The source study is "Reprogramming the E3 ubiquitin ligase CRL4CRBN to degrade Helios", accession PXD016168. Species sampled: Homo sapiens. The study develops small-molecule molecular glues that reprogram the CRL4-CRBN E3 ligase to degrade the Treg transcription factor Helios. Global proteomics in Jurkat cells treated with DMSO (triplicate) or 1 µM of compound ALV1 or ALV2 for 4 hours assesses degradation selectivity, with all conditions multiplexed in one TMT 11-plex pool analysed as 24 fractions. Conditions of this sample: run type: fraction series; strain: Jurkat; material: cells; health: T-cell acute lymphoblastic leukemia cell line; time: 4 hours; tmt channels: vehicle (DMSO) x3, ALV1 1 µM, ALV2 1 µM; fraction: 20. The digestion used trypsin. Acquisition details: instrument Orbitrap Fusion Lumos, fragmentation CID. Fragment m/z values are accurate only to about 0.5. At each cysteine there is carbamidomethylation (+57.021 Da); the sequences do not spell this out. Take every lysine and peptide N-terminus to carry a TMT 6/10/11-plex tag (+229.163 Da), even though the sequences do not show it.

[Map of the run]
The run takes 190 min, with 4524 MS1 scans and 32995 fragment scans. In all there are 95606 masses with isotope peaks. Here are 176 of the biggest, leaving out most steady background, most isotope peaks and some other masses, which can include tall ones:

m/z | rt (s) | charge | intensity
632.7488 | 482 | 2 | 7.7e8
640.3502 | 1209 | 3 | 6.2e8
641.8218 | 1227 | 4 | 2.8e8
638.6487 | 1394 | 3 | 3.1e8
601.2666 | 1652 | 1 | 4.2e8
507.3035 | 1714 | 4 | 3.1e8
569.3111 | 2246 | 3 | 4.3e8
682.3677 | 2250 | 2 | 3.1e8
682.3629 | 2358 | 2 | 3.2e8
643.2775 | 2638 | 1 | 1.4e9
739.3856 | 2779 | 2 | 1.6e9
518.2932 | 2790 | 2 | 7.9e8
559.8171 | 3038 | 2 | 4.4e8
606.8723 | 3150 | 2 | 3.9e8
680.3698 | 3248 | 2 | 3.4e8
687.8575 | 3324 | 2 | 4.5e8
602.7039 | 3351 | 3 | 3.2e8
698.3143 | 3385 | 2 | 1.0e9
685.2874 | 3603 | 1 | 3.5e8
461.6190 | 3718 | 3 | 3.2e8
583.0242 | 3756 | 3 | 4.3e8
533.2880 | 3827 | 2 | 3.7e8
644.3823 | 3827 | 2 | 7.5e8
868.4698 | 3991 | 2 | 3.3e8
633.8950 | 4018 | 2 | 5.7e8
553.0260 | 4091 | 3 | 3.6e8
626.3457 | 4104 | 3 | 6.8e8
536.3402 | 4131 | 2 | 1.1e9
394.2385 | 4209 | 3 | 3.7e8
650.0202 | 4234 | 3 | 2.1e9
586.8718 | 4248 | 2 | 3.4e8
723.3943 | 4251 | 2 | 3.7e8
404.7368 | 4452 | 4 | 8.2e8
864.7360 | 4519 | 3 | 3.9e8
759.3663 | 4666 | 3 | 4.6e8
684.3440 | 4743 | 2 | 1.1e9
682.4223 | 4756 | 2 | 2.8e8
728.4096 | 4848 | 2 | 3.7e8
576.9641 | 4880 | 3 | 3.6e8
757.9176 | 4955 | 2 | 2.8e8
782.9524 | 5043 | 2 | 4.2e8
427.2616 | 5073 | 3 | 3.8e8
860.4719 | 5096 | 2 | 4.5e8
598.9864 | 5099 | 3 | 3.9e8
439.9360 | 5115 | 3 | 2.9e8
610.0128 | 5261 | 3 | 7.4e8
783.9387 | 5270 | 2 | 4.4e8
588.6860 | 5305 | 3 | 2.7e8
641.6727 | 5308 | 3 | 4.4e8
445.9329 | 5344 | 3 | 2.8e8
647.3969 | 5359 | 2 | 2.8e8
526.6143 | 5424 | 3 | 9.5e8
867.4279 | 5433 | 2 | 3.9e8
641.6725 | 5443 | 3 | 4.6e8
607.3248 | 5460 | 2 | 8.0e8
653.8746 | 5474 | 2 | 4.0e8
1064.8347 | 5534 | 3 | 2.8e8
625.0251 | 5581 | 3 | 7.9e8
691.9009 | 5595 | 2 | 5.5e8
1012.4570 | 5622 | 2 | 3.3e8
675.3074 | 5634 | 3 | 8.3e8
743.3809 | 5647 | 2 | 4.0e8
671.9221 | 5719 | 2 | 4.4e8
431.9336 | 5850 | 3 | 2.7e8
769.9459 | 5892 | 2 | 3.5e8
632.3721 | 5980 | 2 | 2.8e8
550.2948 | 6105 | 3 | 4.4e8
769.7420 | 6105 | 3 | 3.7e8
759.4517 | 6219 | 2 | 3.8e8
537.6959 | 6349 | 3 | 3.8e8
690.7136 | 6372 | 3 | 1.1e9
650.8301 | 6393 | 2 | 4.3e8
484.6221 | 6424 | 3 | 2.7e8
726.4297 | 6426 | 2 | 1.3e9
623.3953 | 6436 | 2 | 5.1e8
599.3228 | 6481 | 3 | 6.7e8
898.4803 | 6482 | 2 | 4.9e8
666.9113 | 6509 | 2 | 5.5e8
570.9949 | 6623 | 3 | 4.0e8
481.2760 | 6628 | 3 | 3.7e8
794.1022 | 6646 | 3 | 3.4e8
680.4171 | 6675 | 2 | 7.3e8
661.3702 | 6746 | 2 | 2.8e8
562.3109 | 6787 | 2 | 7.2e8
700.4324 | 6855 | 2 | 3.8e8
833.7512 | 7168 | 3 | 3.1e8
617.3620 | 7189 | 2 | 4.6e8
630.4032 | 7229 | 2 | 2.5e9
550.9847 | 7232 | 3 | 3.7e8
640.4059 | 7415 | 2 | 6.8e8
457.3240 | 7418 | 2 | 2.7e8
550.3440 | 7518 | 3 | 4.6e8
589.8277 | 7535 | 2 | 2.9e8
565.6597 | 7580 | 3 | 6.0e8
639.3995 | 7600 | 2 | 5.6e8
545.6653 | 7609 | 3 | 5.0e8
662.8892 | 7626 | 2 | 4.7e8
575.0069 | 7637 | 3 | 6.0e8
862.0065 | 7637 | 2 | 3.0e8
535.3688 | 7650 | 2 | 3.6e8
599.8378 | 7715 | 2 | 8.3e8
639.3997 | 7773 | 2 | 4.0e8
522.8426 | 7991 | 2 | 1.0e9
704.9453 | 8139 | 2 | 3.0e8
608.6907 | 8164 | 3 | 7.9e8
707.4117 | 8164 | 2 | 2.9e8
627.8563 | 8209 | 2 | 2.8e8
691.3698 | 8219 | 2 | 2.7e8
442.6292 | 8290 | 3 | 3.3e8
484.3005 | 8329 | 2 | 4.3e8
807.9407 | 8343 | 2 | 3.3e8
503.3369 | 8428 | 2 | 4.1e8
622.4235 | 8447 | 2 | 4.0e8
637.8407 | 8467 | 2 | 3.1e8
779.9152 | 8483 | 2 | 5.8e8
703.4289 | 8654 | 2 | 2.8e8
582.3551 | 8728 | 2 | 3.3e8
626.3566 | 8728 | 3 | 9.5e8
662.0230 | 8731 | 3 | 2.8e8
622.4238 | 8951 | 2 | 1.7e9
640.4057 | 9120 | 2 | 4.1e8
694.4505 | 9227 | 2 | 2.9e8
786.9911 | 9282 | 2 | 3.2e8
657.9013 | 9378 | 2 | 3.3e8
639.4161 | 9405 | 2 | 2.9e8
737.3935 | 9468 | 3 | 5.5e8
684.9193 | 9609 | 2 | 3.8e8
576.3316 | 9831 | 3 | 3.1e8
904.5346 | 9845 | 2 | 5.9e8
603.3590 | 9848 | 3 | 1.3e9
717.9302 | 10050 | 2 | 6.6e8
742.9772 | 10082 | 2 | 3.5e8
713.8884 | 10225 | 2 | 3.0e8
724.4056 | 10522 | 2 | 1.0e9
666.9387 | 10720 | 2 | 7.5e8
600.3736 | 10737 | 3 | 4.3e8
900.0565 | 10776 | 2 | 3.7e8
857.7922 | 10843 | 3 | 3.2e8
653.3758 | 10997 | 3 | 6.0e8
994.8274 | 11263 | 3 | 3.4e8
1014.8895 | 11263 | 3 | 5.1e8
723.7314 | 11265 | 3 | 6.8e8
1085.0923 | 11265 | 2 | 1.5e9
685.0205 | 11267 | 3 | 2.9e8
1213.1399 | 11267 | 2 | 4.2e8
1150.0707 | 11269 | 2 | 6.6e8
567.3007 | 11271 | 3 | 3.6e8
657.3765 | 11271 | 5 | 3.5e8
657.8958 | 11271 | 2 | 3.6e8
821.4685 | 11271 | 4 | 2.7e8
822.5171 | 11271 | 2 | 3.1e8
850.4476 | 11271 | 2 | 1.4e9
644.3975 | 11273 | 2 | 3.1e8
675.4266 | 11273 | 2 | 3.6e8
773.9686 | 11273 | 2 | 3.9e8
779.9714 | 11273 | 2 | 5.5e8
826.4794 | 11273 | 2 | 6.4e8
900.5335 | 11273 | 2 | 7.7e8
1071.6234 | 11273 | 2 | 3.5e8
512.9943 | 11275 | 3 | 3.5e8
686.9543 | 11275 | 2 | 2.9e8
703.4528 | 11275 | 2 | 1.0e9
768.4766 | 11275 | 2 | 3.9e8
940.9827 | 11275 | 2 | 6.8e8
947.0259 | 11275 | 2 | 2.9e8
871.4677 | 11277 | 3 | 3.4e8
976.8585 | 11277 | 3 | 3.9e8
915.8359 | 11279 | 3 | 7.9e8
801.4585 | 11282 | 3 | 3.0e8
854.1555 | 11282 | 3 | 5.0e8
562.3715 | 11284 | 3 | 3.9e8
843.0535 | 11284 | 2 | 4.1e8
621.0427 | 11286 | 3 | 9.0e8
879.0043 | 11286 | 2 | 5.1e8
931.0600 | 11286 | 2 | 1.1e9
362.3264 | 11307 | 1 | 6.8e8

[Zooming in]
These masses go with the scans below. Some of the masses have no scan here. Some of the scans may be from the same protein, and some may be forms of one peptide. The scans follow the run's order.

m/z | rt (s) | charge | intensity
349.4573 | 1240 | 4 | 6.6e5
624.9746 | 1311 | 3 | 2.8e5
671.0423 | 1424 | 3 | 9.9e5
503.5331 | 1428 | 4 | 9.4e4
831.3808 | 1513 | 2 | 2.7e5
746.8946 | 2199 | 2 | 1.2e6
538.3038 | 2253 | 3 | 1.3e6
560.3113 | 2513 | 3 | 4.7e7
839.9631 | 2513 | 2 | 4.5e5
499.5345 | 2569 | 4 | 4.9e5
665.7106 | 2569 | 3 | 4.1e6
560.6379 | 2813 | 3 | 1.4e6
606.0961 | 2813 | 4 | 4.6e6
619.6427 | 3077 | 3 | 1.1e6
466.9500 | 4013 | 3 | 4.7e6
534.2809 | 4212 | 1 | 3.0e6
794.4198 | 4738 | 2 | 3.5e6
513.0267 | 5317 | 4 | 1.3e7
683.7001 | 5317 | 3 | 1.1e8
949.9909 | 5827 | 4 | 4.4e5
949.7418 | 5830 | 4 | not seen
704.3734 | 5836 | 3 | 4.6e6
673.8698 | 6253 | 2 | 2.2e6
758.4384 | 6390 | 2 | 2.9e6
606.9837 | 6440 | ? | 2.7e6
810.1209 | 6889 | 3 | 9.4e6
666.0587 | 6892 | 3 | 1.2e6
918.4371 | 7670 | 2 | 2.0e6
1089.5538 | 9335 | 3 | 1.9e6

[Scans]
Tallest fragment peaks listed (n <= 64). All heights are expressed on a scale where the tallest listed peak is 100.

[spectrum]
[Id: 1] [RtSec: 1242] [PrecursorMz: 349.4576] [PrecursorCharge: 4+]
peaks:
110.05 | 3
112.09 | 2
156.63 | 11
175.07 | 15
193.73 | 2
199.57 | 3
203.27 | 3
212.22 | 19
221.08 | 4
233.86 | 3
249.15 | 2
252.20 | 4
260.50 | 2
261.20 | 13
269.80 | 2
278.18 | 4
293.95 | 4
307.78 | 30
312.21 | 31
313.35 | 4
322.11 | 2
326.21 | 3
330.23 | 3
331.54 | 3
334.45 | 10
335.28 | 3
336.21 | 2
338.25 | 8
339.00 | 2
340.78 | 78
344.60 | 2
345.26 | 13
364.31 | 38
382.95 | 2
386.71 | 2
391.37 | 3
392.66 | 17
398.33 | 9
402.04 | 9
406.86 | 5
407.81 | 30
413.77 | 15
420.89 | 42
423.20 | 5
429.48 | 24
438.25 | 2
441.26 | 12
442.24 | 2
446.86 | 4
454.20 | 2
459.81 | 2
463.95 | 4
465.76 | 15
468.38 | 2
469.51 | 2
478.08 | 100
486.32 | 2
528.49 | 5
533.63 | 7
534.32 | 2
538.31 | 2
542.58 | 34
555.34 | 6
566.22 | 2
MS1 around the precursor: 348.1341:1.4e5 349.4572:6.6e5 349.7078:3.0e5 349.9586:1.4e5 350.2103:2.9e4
Fragment matches: y(1)+ +R (175.07), y(2)+ +H (312.21), y(2)++ (156.63), y(3)+ +E (441.26), y(4)+ +N (555.34), y(4)++ (278.18), y(6)++ +IL (391.37), y(6)+++ (261.20), b(3)++ +RVE (307.78), b(4)++ +I (364.31), b(5)++ +L (420.89), b(6)++ +N (478.08), b(7)++ +E (542.58), b(8)+++ +H (407.81), y(3)-H2O+ (423.20), prec-H2O++++ (345.26), Imm-H (110.05), y(3)+ iso1 (442.24)
Interpretation: RVEILNEHR (confident)
Source protein: Structural maintenance of chromosomes protein 4 (SMC4, Q9NTJ3)

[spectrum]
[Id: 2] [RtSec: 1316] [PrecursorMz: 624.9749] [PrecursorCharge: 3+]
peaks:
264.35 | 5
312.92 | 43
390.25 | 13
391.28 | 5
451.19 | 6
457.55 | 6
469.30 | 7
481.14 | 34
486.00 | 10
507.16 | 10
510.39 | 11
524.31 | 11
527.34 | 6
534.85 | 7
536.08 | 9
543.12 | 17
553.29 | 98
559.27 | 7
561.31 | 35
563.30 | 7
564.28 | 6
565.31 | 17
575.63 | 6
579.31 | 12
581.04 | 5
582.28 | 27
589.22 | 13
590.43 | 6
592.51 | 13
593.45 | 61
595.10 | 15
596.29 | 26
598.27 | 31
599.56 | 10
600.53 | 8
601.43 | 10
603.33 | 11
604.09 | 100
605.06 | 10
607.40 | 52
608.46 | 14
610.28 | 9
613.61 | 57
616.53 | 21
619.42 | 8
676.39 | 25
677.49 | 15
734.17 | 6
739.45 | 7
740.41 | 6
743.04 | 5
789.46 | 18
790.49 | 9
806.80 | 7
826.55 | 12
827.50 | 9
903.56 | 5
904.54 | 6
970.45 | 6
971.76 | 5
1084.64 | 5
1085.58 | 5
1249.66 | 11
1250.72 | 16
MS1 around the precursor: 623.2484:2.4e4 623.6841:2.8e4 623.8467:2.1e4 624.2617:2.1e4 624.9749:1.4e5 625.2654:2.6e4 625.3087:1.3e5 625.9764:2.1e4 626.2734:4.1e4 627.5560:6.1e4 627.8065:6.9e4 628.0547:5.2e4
Fragment matches: y(3)+ +QSR (390.25), y(4)+ +H (527.34), y(4)++ (264.35), y(5)++ +P (312.92), y(6)+ +D (739.45), y(7)+ +S (826.55), y(8)++ +S (457.55), y(9)+ +G (970.45), y(9)++ (486.00), y(10)+ +N (1084.64), y(10)++ (543.12), y(11)++ +L (599.56), b(3)+ +M[Oxidation]EG (563.30), b(4)+ +L (676.39), b(5)+ +L (789.46), b(6)+ +N (903.56), b(7)++ +G (481.14), b(8)++ +S (524.31), b(10)+ +SD (1249.66), y(5)-NH3+ (607.40), b(10)-H2O++ (616.53), y(5)-NH3+ iso1 (608.46), b(5)+ iso1 (790.49)
Interpretation: M[Oxidation]EGLLNGSSDPHQSR (confident)
Source protein: Zinc finger protein 609 (ZNF609, O15014)

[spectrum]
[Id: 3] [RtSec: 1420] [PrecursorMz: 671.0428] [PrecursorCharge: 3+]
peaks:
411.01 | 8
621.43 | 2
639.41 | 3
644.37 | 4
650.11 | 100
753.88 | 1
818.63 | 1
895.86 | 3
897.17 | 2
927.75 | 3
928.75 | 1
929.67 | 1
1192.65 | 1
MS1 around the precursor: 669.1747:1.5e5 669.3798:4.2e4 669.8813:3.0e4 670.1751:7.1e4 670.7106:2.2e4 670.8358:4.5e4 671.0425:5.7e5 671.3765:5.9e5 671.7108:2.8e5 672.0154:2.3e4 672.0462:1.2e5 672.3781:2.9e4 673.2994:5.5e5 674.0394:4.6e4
Fragment matches: y(3)++ +SKK (411.01)
Interpretation: M[Oxidation]ESQLQNDSKK (probable)
Source protein: Structural maintenance of chromosomes protein 4 (SMC4, Q9NTJ3)

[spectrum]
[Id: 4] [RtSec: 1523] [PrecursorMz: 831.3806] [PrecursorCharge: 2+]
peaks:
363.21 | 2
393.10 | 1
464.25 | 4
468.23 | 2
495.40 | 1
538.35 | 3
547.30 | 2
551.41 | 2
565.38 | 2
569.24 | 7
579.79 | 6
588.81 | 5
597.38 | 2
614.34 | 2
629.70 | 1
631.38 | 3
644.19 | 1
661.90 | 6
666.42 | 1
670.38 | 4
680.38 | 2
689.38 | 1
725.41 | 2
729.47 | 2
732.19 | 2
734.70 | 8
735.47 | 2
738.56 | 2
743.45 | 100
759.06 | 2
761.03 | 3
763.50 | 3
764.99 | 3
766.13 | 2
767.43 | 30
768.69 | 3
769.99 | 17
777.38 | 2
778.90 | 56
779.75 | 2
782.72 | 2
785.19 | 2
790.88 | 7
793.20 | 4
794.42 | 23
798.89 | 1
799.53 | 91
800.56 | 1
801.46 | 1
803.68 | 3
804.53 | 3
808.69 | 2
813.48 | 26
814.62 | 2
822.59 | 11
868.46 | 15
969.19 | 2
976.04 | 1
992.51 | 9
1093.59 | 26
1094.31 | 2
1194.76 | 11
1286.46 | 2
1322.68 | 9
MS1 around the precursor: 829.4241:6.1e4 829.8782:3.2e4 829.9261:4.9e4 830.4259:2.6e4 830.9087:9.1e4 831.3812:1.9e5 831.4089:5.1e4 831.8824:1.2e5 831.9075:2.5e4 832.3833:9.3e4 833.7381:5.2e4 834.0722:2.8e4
Fragment matches: y(4)+ (468.23), y(5)+ +T (569.24), y(6)+ +T (670.38), y(8)+ +PT (868.46), b(5)+ (794.42), b(7)+ +PT (992.51), b(8)+ +T (1093.59), b(9)+ +T (1194.76), b(10)+ +Q (1322.68), b(5)-NH3+ (777.38), prec-H2O++ (822.59)
Interpretation: STM[Oxidation]DNPTTTQYAS (confident)
Source protein: Dynein light chain roadblock-type 1 (DYNLRB1, Q9NP97)

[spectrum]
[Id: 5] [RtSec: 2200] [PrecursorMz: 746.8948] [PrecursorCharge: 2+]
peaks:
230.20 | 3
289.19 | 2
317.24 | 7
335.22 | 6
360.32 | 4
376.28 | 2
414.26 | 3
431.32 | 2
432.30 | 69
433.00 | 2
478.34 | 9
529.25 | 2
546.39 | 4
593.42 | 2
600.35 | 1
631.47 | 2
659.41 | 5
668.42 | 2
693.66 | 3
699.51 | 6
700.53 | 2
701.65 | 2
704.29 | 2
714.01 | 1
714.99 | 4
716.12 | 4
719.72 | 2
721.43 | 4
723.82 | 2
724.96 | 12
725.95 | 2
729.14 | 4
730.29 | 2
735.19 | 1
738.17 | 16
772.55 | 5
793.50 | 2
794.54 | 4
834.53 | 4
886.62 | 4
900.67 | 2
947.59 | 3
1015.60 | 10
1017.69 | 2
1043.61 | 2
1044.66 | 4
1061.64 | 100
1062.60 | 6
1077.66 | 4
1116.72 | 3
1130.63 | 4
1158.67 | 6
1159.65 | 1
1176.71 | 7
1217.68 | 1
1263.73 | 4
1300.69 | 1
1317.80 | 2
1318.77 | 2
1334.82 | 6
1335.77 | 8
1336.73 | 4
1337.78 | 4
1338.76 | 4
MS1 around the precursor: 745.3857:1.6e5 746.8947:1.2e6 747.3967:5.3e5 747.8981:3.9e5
Fragment matches: y(4)+ (478.34), y(6)+ +NE (721.43), y(7)+ +I (834.53), y(8)+ +I (947.59), y(9)+ +N (1061.64), y(10)+ +N[Deamidated] (1176.71), b(1)+ +S (317.24), b(2)+ +N[Deamidated] (432.30), b(3)+ +N (546.39), b(4)+ +I (659.41), b(5)+ +I (772.55), b(6)+ +N (886.62), b(7)+ +E (1015.60), b(8)+ +T (1116.72), b(9)+ +T (1217.68), b(10)+ +T (1318.77), y(3)-NH3+ (360.32), y(9)-NH3+ (1044.66), y(10)-H2O+ (1158.67), b(2)-H2O+ (414.26), b(10)-H2O+ (1300.69), prec-H2O++ (738.17), y(9)+ iso1 (1062.60)
Interpretation: SN[Deamidated]NIINETTTR (likely); or SNN[Deamidated]IINETTTR (unlikely)
Source protein: Structural maintenance of chromosomes protein 4 (SMC4, Q9NTJ3)

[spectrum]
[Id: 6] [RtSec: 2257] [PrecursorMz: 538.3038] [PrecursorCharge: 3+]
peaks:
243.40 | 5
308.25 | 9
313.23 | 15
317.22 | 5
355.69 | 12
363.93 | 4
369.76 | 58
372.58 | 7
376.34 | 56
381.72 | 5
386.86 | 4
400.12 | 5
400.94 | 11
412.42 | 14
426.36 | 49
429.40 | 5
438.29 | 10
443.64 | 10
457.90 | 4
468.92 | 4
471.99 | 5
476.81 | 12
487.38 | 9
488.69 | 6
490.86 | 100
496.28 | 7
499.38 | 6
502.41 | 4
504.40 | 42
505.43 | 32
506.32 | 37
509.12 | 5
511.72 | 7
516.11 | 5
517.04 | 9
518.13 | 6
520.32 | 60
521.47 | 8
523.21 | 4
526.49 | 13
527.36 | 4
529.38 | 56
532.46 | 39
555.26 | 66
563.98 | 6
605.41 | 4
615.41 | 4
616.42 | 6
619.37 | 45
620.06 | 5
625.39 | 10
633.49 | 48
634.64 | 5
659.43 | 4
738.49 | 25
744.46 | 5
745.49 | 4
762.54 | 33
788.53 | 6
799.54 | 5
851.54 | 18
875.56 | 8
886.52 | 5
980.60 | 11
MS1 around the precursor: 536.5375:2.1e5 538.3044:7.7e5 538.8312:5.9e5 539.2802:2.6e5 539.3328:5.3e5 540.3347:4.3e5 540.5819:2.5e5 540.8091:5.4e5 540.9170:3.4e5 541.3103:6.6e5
Fragment matches: y(1)+ +K (376.34), y(2)+ +Q (504.40), y(4)+ +HP (738.49), y(4)++ (369.76), y(5)+ +L (851.54), y(5)++ (426.36), b(4)+ (762.54), b(4)++ (381.72), b(5)+ +L (875.56), b(5)++ (438.29), b(8)++ +HPQ (619.37), y(2)-NH3+ (487.38), b(4)-H2O+ (744.46), b(7)++ or y(7)++ (555.26), prec-H2O+++ (532.46)
Interpretation: CDTRLHPQK (confident)
Source protein: Fc receptor-like B (FCRLB, Q6BAA4)

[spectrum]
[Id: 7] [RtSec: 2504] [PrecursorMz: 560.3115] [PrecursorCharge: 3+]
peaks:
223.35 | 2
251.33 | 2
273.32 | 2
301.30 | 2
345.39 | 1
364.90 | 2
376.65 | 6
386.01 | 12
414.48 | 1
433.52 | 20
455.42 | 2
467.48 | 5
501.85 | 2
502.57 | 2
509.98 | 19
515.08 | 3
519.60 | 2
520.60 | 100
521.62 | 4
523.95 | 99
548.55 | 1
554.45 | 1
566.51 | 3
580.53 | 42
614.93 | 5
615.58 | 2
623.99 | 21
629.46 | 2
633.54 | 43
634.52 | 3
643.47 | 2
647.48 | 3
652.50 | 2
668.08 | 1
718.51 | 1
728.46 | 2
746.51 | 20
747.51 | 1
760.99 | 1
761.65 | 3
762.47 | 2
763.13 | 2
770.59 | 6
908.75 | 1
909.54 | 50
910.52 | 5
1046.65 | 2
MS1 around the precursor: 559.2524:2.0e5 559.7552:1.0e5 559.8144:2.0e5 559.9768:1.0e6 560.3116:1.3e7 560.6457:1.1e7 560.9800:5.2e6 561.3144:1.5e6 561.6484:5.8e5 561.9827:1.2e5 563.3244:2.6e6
Fragment matches: y(2)+ +GK (433.52), y(3)+ +S (520.60), y(4)+ +I (633.54), y(5)+ +H (770.59), y(5)++ (386.01), y(6)++ +Y (467.48), b(4)+ (647.48), b(5)+ +V (746.51), b(6)+ +Y (909.54), b(7)+ +H (1046.65), b(7)++ (523.95), b(8)++ +I (580.53), b(9)++ +S (623.99), b(10)++ +G (652.50), b(7)-H2O++ (515.08), b(9)-H2O++ (614.93), y(3)+ iso1 (521.62), y(4)+ iso1 (634.52), b(5)+ iso1 (747.51), b(6)+ iso1 (910.52)
Interpretation: DNTSVYHISGK (confident)
Source protein: Structural maintenance of chromosomes protein 4 (SMC4, Q9NTJ3)

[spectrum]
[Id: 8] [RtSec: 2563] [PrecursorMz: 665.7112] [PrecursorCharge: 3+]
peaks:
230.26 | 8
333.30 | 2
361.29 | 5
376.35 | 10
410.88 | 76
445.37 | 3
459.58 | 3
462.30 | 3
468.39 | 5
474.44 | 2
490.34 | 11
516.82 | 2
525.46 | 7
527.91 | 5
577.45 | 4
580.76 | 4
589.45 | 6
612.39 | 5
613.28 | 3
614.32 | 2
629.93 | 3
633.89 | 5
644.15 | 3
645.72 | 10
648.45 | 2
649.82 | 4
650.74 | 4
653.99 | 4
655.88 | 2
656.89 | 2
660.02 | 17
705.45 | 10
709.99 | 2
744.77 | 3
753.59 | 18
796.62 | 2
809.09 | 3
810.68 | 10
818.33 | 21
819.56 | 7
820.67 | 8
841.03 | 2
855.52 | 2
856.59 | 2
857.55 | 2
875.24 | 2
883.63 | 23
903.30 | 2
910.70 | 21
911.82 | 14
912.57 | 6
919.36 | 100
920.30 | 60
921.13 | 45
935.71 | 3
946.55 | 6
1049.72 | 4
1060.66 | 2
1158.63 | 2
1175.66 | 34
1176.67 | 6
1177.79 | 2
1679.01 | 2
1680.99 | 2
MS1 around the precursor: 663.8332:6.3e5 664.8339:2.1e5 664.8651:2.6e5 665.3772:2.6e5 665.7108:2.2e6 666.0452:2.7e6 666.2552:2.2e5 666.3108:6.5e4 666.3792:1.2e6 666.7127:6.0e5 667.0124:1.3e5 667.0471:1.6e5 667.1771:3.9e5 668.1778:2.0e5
Fragment matches: y(1)+ +K (376.35), y(3)+ +SK (820.67), y(3)++ (410.88), y(4)+ +D (935.71), y(4)++ (468.39), y(5)+ +N (1049.72), y(5)++ (525.46), y(6)+ +Q (1177.79), y(6)++ (589.45), y(7)++ +L (645.72), y(8)++ +Q (709.99), y(9)++ +S (753.59), y(10)++ +E (818.33), b(1)+ +M (361.29), b(2)+ +E (490.34), b(3)+ +S (577.45), b(4)+ +Q (705.45), b(6)+ +LQ (946.55), b(7)+ +N (1060.66), b(8)+ +D (1175.66), b(10)++ +SK (810.68), y(10)-H2O++ (809.09), b(8)-NH3+ (1158.63), a(1)+ (333.30), a(2)+ (462.30), prec-H2O+++ (660.02), b(8)+ iso1 (1176.67)
Interpretation: MESQLQNDSKK (confident)
Source protein: Structural maintenance of chromosomes protein 4 (SMC4, Q9NTJ3)

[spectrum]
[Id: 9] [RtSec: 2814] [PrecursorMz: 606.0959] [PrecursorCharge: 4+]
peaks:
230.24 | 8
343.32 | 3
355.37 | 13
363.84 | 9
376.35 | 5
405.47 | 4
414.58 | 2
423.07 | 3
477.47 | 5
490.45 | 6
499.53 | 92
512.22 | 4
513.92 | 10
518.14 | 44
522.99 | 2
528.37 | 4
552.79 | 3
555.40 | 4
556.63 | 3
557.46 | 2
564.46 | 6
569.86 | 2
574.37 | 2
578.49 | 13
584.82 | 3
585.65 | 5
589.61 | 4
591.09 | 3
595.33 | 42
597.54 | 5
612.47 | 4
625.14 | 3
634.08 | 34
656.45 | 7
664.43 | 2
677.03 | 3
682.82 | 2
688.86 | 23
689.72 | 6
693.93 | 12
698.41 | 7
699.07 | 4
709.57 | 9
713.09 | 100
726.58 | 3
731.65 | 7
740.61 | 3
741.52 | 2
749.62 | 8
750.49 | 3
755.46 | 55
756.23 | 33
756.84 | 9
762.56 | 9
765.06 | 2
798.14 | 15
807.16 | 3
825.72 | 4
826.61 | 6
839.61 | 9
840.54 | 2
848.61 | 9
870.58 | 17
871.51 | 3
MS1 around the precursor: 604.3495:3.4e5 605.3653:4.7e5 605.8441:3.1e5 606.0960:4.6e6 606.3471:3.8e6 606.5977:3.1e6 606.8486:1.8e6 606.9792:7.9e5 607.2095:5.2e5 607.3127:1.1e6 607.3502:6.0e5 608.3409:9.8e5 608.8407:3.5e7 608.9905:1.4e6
Fragment matches: y(1)+ +K (376.35), y(4)+ +PPR (726.58), y(4)++ (363.84), y(7)++ +VAT (499.53), y(10)++ +PGD (634.08), y(11)++ +E (698.41), y(12)+++ +R (518.14), y(17)+++ (693.93), b(1)+ +I (343.32), b(3)+ +GQ (528.37), b(4)+ +Q (656.45), b(5)+ +V (755.46), b(6)+ +D (870.58), b(7)++ +R (513.92), b(8)++ +E (578.49), b(11)++ +PGD (713.09), b(12)++ +V (762.56), b(13)++ +A (798.14), b(14)++ +T (848.61), y(4)-NH3+ (709.57), b(14)-H2O++ (839.61), b(6)+ iso1 (871.51)
Interpretation: IGQQVDREPGDVATPPRK (confident)
Source protein: Origin recognition complex subunit 6 (ORC6, Q9Y5N6)

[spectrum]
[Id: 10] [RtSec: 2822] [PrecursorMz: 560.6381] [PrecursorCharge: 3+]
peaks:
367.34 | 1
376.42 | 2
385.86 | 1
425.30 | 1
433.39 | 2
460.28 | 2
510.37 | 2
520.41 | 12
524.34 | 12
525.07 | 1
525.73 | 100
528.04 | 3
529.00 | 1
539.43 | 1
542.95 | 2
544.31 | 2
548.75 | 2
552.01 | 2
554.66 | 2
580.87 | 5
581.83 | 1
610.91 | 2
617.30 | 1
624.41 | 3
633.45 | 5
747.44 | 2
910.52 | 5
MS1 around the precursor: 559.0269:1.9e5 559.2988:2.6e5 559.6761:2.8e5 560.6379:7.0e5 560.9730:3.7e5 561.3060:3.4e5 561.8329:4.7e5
Relative to scan 7, the neutral mass is about 0.98 Da heavier. Shared peaks include that scan's b(7)++, b(8)++, b(9)++, y(2)+, y(3)+ and y(4)+.
Fragment matches: y(1)+ +K (376.42), y(2)+ +G (433.39), y(3)+ +S (520.41), y(4)+ +I (633.45), b(5)+ (747.44), b(6)+ +Y (910.52), b(7)++ +H (524.34), b(8)++ +I (580.87), b(9)++ +S (624.41), b(3)-NH3+ (544.31)
Interpretation: DN[Deamidated]TSVYHISGK (probable)
Source protein: Structural maintenance of chromosomes protein 4 (SMC4, Q9NTJ3)

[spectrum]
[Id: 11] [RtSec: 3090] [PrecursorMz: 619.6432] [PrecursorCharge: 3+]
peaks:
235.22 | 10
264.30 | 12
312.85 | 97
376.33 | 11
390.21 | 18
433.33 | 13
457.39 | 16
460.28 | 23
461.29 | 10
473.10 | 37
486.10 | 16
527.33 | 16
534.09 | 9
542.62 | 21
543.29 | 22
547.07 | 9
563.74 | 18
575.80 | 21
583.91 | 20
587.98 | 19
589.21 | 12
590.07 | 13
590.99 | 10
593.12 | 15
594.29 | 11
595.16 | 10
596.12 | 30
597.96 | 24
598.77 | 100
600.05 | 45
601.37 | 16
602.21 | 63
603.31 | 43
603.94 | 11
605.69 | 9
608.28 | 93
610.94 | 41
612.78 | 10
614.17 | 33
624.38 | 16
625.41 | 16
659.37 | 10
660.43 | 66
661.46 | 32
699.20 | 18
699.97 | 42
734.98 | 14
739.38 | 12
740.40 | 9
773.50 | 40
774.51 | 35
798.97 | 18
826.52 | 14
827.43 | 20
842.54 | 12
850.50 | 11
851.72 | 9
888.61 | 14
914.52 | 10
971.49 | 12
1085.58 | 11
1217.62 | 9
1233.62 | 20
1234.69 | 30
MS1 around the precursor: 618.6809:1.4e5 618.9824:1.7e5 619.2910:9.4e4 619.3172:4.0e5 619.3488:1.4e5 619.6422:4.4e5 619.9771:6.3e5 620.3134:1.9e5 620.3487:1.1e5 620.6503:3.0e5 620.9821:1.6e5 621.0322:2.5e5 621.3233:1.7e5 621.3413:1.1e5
Compared with scan 2, this peptide measures about 16.00 Da lighter. Shared peaks include scan 2's y(3)+, y(4)+, y(4)++, y(5)++, y(6)+, y(7)+, y(8)++ and y(9)++. Shifted by that mass, divided by the ion's charge: scan 2's b(4)+ to 660.43, b(5)+ to 773.50, b(7)++ to 473.10, b(10)+ to 1233.62.
Fragment matches: y(3)+ +QSR (390.21), y(4)+ +H (527.33), y(4)++ (264.30), y(5)+ +P (624.38), y(5)++ (312.85), y(6)+ +D (739.38), y(7)+ +S (826.52), y(8)++ +S (457.39), y(9)++ +G (486.10), b(4)+ (660.43), b(5)+ +L (773.50), b(7)++ +NG (473.10), b(10)+ +SSD (1233.62), b(10)-H2O++ (608.28), b(4)+ iso1 (661.46)
Interpretation: MEGLLNGSSDPHQSR (confident)
Source protein: Zinc finger protein 609 (ZNF609, O15014)

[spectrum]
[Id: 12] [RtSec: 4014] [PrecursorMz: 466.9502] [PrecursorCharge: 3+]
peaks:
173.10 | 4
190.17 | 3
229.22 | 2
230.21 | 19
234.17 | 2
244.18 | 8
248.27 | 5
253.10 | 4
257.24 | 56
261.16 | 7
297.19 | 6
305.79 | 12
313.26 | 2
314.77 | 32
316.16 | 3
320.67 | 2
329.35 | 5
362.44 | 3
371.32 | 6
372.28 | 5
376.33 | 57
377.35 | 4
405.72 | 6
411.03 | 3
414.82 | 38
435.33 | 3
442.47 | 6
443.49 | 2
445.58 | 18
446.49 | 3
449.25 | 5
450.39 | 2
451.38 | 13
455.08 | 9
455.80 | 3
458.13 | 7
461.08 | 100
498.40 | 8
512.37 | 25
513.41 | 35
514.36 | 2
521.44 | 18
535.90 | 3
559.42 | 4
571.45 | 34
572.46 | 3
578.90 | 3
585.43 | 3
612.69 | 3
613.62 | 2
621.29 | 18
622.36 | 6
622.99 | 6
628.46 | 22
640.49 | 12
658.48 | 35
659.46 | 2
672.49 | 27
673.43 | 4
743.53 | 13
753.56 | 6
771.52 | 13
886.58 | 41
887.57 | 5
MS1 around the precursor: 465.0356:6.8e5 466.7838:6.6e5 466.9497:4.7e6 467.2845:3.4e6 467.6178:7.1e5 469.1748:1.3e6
Fragment matches: y(1)+ +K (376.33), y(2)+ +H (513.41), y(2)++ (257.24), y(3)+ +D (628.46), y(3)++ (314.77), y(4)++ +I (371.32), y(5)++ +S (414.82), y(7)++ +LE (535.90), b(1)+ +V (329.35), b(2)+ +L (442.47), b(3)+ +E (571.45), b(4)+ +S (658.48), b(5)+ +I (771.52), b(6)+ +D (886.58), b(7)++ +H (512.37), b(4)-H2O+ (640.49), b(5)-H2O+ (753.56), a(5)+ (743.53), prec-H2O+++ (461.08), b(2)+ iso1 (443.49), y(2)+ iso1 (514.36), b(3)+ iso1 (572.46), b(4)+ iso1 (659.46), b(6)+ iso1 (887.57)
Interpretation: VLESIDHK (confident)
Source protein: Probable ATP-dependent RNA helicase DHX34 (DHX34, Q14147)

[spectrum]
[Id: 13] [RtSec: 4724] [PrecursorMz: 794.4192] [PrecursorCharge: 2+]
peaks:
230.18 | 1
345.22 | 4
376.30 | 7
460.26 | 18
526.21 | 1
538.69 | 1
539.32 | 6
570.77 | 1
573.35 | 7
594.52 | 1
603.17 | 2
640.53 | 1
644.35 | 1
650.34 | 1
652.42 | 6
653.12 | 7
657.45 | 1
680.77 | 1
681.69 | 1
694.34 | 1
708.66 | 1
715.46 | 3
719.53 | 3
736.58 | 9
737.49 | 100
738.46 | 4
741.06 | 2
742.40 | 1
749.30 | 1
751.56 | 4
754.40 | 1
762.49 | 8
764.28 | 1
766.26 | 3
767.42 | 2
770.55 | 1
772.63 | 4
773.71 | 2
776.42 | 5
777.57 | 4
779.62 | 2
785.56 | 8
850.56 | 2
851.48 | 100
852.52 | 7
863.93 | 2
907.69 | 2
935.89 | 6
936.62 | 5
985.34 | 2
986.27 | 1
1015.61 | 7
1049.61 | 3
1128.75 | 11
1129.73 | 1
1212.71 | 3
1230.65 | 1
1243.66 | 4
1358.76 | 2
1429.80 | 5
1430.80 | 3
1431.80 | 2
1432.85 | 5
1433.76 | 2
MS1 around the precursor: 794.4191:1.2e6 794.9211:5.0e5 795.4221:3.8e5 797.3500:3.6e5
Fragment matches: y(1)+ +K (376.30), y(2)+ +Y (539.32), y(4)+ +PT (737.49), y(6)+ +YD (1015.61), y(7)+ +I (1128.75), y(8)+ +D (1243.66), b(1)+ +D (345.22), b(2)+ +D (460.26), b(3)+ +I (573.35), b(4)+ +Y (736.58), b(5)+ +D (851.48), b(7)+ +PT (1049.61), b(8)+ +Y (1212.71), y(4)-H2O+ (719.53), prec-H2O++ (785.56), y(4)+ iso1 (738.46), y(7)+ iso1 (1129.73)
Interpretation: DDIYDPTYK (confident)
Source protein: Stearoyl-CoA desaturase (SCD, O00767)

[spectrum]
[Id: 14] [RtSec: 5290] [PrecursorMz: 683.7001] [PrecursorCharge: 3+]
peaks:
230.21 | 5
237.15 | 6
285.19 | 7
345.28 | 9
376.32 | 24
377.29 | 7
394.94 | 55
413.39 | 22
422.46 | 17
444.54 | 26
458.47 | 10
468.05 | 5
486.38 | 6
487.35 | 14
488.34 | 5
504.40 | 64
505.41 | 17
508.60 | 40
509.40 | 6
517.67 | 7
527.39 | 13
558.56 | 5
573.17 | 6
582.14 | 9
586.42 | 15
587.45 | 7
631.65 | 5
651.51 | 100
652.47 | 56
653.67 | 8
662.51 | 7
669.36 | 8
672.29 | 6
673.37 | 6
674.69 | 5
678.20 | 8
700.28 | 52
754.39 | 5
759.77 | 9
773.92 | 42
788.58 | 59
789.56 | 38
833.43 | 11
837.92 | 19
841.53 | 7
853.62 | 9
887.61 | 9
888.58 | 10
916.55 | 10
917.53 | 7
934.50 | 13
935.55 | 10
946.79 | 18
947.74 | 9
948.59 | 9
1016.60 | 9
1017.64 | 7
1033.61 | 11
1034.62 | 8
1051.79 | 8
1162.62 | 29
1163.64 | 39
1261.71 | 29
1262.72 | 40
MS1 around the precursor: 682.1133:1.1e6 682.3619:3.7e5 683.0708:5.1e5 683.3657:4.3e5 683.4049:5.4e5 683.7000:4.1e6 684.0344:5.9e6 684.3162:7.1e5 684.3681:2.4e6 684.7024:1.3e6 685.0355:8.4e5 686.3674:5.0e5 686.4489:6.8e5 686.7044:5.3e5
Fragment matches: y(1)+ +K (376.32), y(2)+ +Q (504.40), y(3)+ +F (651.51), y(4)+ +H (788.58), y(4)++ (394.94), y(5)+ +V (887.61), y(5)++ (444.54), y(6)+ +E (1016.60), b(1)+ +D (345.28), b(2)+ +I (458.47), b(3)+ +Q (586.42), b(4)+ +S (673.37), b(5)+ +C (833.43), b(6)+ +T (934.50), b(6)++ (468.05), b(7)+ +V (1033.61), b(8)+ +E (1162.62), b(8)++ (582.14), b(9)+ +V (1261.71), b(9)++ (631.65), b(10)++ +H (700.28), y(2)-H2O+ (486.38), y(2)-NH3+ (487.35), b(6)-H2O+ (916.55), b(7)-H2O++ or y(6)++ (508.60), y(1)+ iso1 (377.29), y(2)-NH3+ iso1 (488.34), y(2)+ iso1 (505.41), b(3)+ iso1 (587.45), y(3)+ iso1 (652.47), y(4)+ iso1 (789.56), b(6)+ iso1 (935.55), y(6)+ iso1 (1017.64), b(7)+ iso1 (1034.62)
Interpretation: DIQSCTVEVHFQK (confident)
Source protein: Structural maintenance of chromosomes protein 4 (SMC4, Q9NTJ3)

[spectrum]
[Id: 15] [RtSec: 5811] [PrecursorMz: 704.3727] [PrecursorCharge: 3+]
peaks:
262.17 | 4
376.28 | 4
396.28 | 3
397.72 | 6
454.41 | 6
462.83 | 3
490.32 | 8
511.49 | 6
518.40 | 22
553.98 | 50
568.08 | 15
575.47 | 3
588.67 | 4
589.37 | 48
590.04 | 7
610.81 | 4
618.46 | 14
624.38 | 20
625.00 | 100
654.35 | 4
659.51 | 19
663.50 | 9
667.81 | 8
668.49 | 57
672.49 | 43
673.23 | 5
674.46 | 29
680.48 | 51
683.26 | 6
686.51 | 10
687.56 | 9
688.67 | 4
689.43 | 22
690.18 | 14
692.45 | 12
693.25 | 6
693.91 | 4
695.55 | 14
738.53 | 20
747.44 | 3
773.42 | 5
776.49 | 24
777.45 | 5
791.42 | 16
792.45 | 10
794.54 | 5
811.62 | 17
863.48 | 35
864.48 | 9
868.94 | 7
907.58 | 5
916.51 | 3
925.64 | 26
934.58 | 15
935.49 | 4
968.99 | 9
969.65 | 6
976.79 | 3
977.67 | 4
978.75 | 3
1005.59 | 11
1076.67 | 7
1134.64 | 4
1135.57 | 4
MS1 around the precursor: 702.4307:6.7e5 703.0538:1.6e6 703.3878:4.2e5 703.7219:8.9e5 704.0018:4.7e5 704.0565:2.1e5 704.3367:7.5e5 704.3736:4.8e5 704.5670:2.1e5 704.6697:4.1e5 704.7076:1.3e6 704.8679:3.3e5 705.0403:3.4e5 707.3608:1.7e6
Fragment matches: y(2)+ +SR (262.17), y(4)+ +DL (490.32), y(5)+ +Q (618.46), y(6)+ +A (689.43), y(7)+ +S (776.49), y(8)+ +S (863.48), y(9)+ +A (934.58), y(10)+ +A (1005.59), y(11)+ +A (1076.67), b(5)+ (794.54), b(6)+ +L (907.58), b(7)++ +Q (518.40), b(8)++ +A (553.98), b(9)++ +A (589.37), b(10)++ +A (625.00), b(11)++ +S (668.49), b(13)++ +SA (747.44), b(14)++ +Q (811.62), b(15)++ +D (868.94), b(16)++ +L (925.64), b(17)++ +S (968.99), b(13)-H2O++ (738.53), y(13)++ or b(11)-H2O++ (659.51), y(8)+ iso1 (864.48), y(9)+ iso1 (935.49)
Interpretation: HDLAQLQAAASSAQDLSR (confident)
Source protein: Probable ATP-dependent RNA helicase DHX34 (DHX34, Q14147)

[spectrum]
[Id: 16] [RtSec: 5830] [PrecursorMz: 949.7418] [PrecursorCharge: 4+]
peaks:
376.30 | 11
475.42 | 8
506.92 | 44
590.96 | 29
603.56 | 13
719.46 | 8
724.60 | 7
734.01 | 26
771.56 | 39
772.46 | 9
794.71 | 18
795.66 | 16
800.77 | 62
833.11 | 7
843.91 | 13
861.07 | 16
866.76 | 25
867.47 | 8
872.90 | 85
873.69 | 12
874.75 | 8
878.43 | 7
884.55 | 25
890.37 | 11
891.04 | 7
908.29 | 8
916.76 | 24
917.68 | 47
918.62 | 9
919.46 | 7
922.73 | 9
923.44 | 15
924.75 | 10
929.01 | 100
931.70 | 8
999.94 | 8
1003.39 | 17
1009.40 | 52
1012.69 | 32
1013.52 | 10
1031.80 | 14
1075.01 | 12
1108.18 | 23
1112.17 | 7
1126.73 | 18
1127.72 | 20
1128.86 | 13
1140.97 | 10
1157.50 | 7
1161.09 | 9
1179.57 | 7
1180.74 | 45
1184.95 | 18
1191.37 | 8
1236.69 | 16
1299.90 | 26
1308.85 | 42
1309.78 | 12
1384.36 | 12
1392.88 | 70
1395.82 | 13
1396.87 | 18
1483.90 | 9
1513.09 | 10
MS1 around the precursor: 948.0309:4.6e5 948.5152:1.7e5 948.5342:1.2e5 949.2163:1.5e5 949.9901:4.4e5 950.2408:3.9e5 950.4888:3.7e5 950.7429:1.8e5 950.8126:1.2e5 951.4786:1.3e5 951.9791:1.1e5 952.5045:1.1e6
Fragment matches: y(1)+ +K (376.30), y(2)+ +V (475.42), y(3)+ +Q (603.56), y(5)+ +PA (771.56), y(8)+ +PGS (1012.69), y(8)++ (506.92), y(10)+ +PA (1180.74), y(10)++ (590.96), y(16)++ (917.68), b(15)++ (924.75), b(19)++ (1179.57), b(20)++ +N (1236.69), b(21)+++ +G (843.91), b(22)++ +S (1308.85), b(22)+++ (872.90), b(24)++ +PA (1392.88), b(24)+++ (929.01), b(27)+++ +PGS (1009.40), b(30)+++ +PAQ (1108.18), b(22)-H2O++ (1299.90), y(5)+ iso1 (772.46), y(8)+ iso1 (1013.52)
Interpretation: SRPEAVSHPLNTVTEDMYTNGSPAPGSPAQVK (probable)
Source protein: 55 kDa erythrocyte membrane protein (MPP1, Q00013)

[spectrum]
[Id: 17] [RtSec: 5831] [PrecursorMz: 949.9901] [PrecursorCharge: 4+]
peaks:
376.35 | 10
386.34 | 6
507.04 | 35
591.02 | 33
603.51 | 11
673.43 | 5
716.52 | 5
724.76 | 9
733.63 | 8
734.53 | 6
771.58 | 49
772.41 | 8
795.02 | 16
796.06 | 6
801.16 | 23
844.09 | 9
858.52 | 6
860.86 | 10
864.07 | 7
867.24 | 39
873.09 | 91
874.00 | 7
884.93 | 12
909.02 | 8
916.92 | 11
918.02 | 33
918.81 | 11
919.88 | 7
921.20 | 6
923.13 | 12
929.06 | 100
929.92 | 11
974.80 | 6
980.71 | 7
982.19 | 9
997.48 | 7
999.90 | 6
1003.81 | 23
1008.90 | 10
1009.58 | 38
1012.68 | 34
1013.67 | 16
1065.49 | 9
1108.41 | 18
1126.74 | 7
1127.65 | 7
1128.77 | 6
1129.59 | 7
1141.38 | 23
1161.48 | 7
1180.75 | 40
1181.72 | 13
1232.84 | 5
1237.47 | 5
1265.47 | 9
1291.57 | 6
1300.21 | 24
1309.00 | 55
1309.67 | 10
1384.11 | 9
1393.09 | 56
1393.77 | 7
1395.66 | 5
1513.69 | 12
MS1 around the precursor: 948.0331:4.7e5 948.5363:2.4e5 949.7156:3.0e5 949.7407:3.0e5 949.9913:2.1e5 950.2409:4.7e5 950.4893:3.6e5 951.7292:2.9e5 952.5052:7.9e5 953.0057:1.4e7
Fragment matches: y(1)+ +K (376.35), y(3)+ +QV (603.51), y(5)+ +PA (771.58), y(6)+ +S (858.52), y(8)+ +PG (1012.68), y(8)++ (507.04), y(10)+ +PA (1180.75), y(10)++ (591.02), y(16)++ (918.02), b(16)++ (982.19), b(20)++ (1237.47), b(21)++ +G (1265.47), b(22)++ +S (1309.00), b(24)++ +PA (1393.09), b(27)++ +PGS (1513.69), b(27)+++ (1009.58), b(30)+++ +PAQ (1108.41), b(31)+++ +V (1141.38), y(16)-H2O++ (909.02), b(22)-H2O++ (1300.21), y(5)+ iso1 (772.41), y(8)+ iso1 (1013.67), y(10)+ iso1 (1181.72)
Interpretation: SRPEAVSHPLNTVTEDMYTN[Deamidated]GSPAPGSPAQVK (unlikely); or SRPEAVSHPLN[Deamidated]TVTEDMYTNGSPAPGSPAQVK (unlikely)
Source protein: 55 kDa erythrocyte membrane protein (MPP1, Q00013), if the peptide is right

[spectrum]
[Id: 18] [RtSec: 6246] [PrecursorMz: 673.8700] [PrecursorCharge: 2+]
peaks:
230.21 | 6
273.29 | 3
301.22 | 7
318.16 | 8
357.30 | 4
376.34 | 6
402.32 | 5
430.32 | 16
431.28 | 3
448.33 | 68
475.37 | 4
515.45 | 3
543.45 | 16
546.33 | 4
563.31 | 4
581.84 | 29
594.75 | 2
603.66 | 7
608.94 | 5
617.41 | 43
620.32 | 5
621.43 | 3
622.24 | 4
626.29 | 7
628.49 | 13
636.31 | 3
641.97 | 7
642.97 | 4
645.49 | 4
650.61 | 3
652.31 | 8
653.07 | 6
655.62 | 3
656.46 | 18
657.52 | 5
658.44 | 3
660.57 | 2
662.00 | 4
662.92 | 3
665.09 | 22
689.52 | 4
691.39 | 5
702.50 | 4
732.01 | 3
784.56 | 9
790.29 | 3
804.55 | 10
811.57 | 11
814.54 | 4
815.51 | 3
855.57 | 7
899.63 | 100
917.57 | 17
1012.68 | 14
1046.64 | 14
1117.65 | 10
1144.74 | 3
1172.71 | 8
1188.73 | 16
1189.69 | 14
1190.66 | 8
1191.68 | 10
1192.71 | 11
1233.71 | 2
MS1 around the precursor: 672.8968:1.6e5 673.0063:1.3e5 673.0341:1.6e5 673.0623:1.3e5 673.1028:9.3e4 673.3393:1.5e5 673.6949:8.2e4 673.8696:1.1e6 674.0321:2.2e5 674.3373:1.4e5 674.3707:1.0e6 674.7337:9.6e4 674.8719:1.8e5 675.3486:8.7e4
Fragment matches: y(3)+ +ICR (448.33), y(4)+ +D (563.31), y(5)+ +Q (691.39), y(6)+ +L (804.55), y(7)+ +L (917.57), y(8)+ +E (1046.64), b(1)+ +A (301.22), b(2)+ +E (430.32), b(3)+ +L (543.45), b(4)+ +L (656.46), b(5)+ +Q (784.56), b(6)+ +D (899.63), b(7)+ +I (1012.68), b(8)+ +C (1172.71), y(2)-NH3+ (318.16), y(4)-NH3+ (546.33), a(1)+ (273.29), a(2)+ (402.32), a(3)+ (515.45), a(4)+ (628.49), a(8)+ (1144.74), prec-H2O++ (665.09), b(4)+ iso1 (657.52)
Interpretation: AELLQDICR (confident)
Source protein: Vimentin-type intermediate filament-associated coiled-coil protein (VMAC, Q2NL98)

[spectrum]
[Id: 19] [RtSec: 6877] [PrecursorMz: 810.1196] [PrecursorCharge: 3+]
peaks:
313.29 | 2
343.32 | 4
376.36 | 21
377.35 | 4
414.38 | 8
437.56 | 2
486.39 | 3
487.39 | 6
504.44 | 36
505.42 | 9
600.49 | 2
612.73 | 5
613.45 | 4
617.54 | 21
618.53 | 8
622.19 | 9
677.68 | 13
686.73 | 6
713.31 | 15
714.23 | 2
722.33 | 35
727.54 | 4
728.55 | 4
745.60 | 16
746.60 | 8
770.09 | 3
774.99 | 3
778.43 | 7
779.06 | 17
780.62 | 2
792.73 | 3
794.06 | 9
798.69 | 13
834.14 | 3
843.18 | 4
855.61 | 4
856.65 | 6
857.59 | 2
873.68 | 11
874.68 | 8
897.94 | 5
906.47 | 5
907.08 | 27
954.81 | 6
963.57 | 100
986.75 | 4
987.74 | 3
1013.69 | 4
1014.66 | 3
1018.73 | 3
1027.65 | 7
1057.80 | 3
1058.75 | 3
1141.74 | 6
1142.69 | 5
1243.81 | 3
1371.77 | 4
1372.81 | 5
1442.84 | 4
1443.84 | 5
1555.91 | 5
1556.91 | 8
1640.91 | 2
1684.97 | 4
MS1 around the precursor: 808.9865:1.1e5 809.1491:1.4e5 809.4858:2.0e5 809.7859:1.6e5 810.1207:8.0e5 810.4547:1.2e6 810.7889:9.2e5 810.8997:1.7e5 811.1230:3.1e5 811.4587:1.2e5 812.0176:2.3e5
Fragment matches: y(1)+ +K (376.36), y(2)+ +Q (504.44), y(3)+ +L (617.54), y(4)+ +Q (745.60), y(5)+ +Q (873.68), y(5)++ (437.56), y(6)+ +L (986.75), y(7)+ +A (1057.80), b(1)+ +I (343.32), b(2)+ +A (414.38), b(8)+ (1013.69), b(9)+ +Q (1141.74), b(10)++ +T (622.19), b(11)+ +E (1371.77), b(12)+ +A (1442.84), b(12)++ (722.33), b(13)+ +L (1555.91), y(2)-H2O+ (486.39), y(2)-NH3+ (487.39), y(3)-NH3+ (600.49), y(4)-NH3+ (728.55), y(5)-NH3+ (856.65), y(12)-NH3+ (1556.91), y(13)-NH3+ (1684.97), b(11)-H2O++ (677.68), b(12)-H2O++ (713.31), y(1)+ iso1 (377.35), y(2)+ iso1 (505.42), y(3)+ iso1 (618.53), y(4)+ iso1 (746.60), y(5)-NH3+ iso1 (857.59), y(5)+ iso1 (874.68), y(6)+ iso1 (987.74), b(8)+ iso1 (1014.66), b(9)+ iso1 (1142.69)
Interpretation: IAPTDQGTQTEALQQLQK (confident)
Source protein: 55 kDa erythrocyte membrane protein (MPP1, Q00013)

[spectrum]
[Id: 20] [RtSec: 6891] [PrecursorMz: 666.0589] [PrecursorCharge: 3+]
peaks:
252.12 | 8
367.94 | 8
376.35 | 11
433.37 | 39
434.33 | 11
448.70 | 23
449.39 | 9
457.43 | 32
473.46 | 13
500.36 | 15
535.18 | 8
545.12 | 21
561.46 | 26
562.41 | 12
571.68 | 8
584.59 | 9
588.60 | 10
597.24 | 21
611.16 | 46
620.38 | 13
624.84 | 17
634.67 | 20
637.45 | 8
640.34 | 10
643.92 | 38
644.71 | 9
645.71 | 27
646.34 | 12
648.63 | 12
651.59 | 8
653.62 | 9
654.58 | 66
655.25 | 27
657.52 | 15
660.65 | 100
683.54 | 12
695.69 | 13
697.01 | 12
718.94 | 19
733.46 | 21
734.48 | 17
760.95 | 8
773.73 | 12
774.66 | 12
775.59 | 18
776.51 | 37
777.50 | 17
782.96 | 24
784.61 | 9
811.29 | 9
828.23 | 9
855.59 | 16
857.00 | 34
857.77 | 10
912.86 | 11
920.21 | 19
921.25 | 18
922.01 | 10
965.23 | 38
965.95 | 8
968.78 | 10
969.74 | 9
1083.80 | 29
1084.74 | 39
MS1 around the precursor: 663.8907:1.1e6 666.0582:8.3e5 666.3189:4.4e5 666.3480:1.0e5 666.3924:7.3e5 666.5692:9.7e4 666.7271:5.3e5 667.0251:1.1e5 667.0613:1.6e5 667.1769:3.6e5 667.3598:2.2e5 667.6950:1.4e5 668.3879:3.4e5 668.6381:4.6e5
Fragment matches: y(1)+ +K (376.35), y(2)+ +G (433.37), y(3)+ +Q (561.46), y(5)+ +NT (776.51), y(6)++ +H (457.43), y(8)++ +LD (571.68), y(10)++ +TA (657.52), b(3)+ +IQI (584.59), b(4)+ +V (683.54), b(5)+ +T (784.61), b(6)+ +A (855.59), b(7)+ +L (968.78), b(8)+ +D (1083.80), b(9)++ +H (611.16), b(13)++ (811.29), y(2)+ iso1 (434.33), y(3)+ iso1 (562.41), y(5)+ iso1 (777.50)
Interpretation: IQIVTALDHNTQGK (confident)
Source protein: Nuclear receptor subfamily 2 group C member 1 (NR2C1, P13056)

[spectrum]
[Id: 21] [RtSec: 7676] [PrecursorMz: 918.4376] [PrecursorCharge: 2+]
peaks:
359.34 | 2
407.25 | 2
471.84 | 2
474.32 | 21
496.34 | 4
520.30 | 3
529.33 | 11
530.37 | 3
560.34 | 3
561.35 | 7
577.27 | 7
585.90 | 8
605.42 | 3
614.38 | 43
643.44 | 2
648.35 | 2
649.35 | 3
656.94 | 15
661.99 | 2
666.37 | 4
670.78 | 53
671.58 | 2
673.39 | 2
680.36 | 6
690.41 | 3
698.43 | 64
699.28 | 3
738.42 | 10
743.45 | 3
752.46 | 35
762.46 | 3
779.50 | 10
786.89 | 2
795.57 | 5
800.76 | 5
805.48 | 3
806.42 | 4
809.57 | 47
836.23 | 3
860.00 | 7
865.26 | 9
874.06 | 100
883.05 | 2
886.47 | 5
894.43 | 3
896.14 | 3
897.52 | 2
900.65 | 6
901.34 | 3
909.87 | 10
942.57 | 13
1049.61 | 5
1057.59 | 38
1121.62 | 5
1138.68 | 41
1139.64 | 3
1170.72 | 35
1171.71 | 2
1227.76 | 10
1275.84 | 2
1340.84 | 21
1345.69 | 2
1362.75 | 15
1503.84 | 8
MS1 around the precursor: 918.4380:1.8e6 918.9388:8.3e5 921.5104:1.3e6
Fragment matches: y(4)+ (496.34), y(6)+ +GL (666.37), y(7)+ +L (779.50), y(8)+ +D (894.43), y(10)+ +PF (1138.68), y(11)+ +H (1275.84), y(12)+ +S (1362.75), b(1)+ +E (359.34), b(2)+ +D (474.32), b(3)+ +S (561.35), b(4)+ +H (698.43), b(5)+ +P (795.57), b(6)+ +F (942.57), b(7)+ +D (1057.59), b(7)++ (529.33), b(8)+ +L (1170.72), b(9)+ +G (1227.76), b(9)++ (614.38), b(10)+ +L (1340.84), b(11)+ +Y (1503.84), b(11)++ (752.46), b(12)++ +N (809.57), b(13)++ +E (874.06), y(6)-H2O+ (648.35), y(6)-NH3+ (649.35), y(7)-NH3+ (762.46), y(10)-NH3+ (1121.62), y(12)-NH3+ (1345.69), b(4)-H2O+ (680.36), b(13)-H2O++ (865.26), prec-H2O++ (909.87), b(4)+ iso1 (699.28), y(10)+ iso1 (1139.64), b(8)+ iso1 (1171.71)
Interpretation: EDSHPFDLGLYNEA (confident)
Source protein: Replication protein A 14 kDa subunit (RPA3, P35244)

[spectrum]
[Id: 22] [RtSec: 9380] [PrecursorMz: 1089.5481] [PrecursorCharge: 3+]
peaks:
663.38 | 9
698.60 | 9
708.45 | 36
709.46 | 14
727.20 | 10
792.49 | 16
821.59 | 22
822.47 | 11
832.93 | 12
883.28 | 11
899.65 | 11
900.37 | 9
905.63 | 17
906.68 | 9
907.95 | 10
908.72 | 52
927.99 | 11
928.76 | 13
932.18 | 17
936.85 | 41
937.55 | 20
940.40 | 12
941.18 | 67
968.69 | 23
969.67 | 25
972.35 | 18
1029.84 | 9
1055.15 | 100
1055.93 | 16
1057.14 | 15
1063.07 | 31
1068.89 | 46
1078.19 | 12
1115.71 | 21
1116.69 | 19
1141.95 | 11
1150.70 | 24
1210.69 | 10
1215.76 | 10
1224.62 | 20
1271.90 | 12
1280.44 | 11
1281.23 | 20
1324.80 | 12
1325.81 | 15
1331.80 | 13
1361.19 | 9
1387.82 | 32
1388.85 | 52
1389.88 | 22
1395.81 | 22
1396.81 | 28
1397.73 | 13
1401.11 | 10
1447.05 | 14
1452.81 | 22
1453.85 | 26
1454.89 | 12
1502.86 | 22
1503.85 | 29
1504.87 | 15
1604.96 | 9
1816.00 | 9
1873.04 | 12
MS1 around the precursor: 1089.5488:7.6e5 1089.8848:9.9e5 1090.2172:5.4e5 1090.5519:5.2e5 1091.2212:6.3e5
Fragment matches: -
Interpretation: unassigned

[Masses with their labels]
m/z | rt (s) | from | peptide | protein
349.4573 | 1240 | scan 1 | RVEILNEHR | SMC4
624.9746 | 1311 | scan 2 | M[Oxidation]EGLLNGSSDPHQSR | ZNF609
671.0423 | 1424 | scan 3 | M[Oxidation]ESQLQNDSKK | SMC4
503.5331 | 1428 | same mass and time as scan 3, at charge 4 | M[Oxidation]ESQLQNDSKK | SMC4
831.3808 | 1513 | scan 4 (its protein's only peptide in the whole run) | STM[Oxidation]DNPTTTQYAS | DYNLRB1 (rests on one peptide)
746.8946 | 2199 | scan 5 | SN[Deamidated]NIINETTTR (site uncertain) | SMC4
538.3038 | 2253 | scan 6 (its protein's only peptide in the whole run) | CDTRLHPQK | FCRLB (rests on one peptide)
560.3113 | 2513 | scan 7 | DNTSVYHISGK | SMC4
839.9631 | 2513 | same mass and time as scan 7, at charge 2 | DNTSVYHISGK | SMC4
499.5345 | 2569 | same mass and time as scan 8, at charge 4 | MESQLQNDSKK | SMC4
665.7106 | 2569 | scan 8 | MESQLQNDSKK | SMC4
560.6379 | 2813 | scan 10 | DN[Deamidated]TSVYHISGK | SMC4
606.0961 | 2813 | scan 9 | IGQQVDREPGDVATPPRK | ORC6
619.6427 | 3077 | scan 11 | MEGLLNGSSDPHQSR | ZNF609
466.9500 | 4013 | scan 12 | VLESIDHK | DHX34
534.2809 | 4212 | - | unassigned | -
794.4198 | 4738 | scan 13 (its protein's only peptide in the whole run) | DDIYDPTYK | SCD (rests on one peptide)
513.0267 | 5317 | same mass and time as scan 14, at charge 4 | DIQSCTVEVHFQK | SMC4
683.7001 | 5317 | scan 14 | DIQSCTVEVHFQK | SMC4
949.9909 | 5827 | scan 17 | SRPEAVSHPLNTVTEDMYTN[Deamidated]GSPAPGSPAQVK (only a guess) | MPP1, if the peptide is right
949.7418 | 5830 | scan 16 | SRPEAVSHPLNTVTEDMYTNGSPAPGSPAQVK | MPP1
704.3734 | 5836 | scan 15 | HDLAQLQAAASSAQDLSR | DHX34
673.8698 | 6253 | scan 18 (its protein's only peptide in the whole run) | AELLQDICR | VMAC (rests on one peptide)
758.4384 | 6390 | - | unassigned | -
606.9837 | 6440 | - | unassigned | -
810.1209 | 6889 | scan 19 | IAPTDQGTQTEALQQLQK | MPP1
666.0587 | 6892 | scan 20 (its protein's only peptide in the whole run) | IQIVTALDHNTQGK | NR2C1 (rests on one peptide)
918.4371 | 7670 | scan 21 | EDSHPFDLGLYNEA | RPA3
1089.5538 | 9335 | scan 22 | unassigned | -

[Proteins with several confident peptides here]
- Scans 1, 3, 5, 7, 8, 10 and 14: 5 peptides of Structural maintenance of chromosomes protein 4 (SMC4, Q9NTJ3). These scans cover residues 154-166, 192-202, 273-281, 435-445 and 779-789 of its 1288 residues.
- Scans 12 and 15: 2 peptides of Probable ATP-dependent RNA helicase DHX34 (DHX34, Q14147). These scans cover residues 365-372 and 777-794 of its 1143 residues.
- Scans 16 and 19: 2 peptides of 55 kDa erythrocyte membrane protein (MPP1, Q00013). These scans cover residues 31-62 and 400-417 of its 466 residues. Scan 17 may belong here too.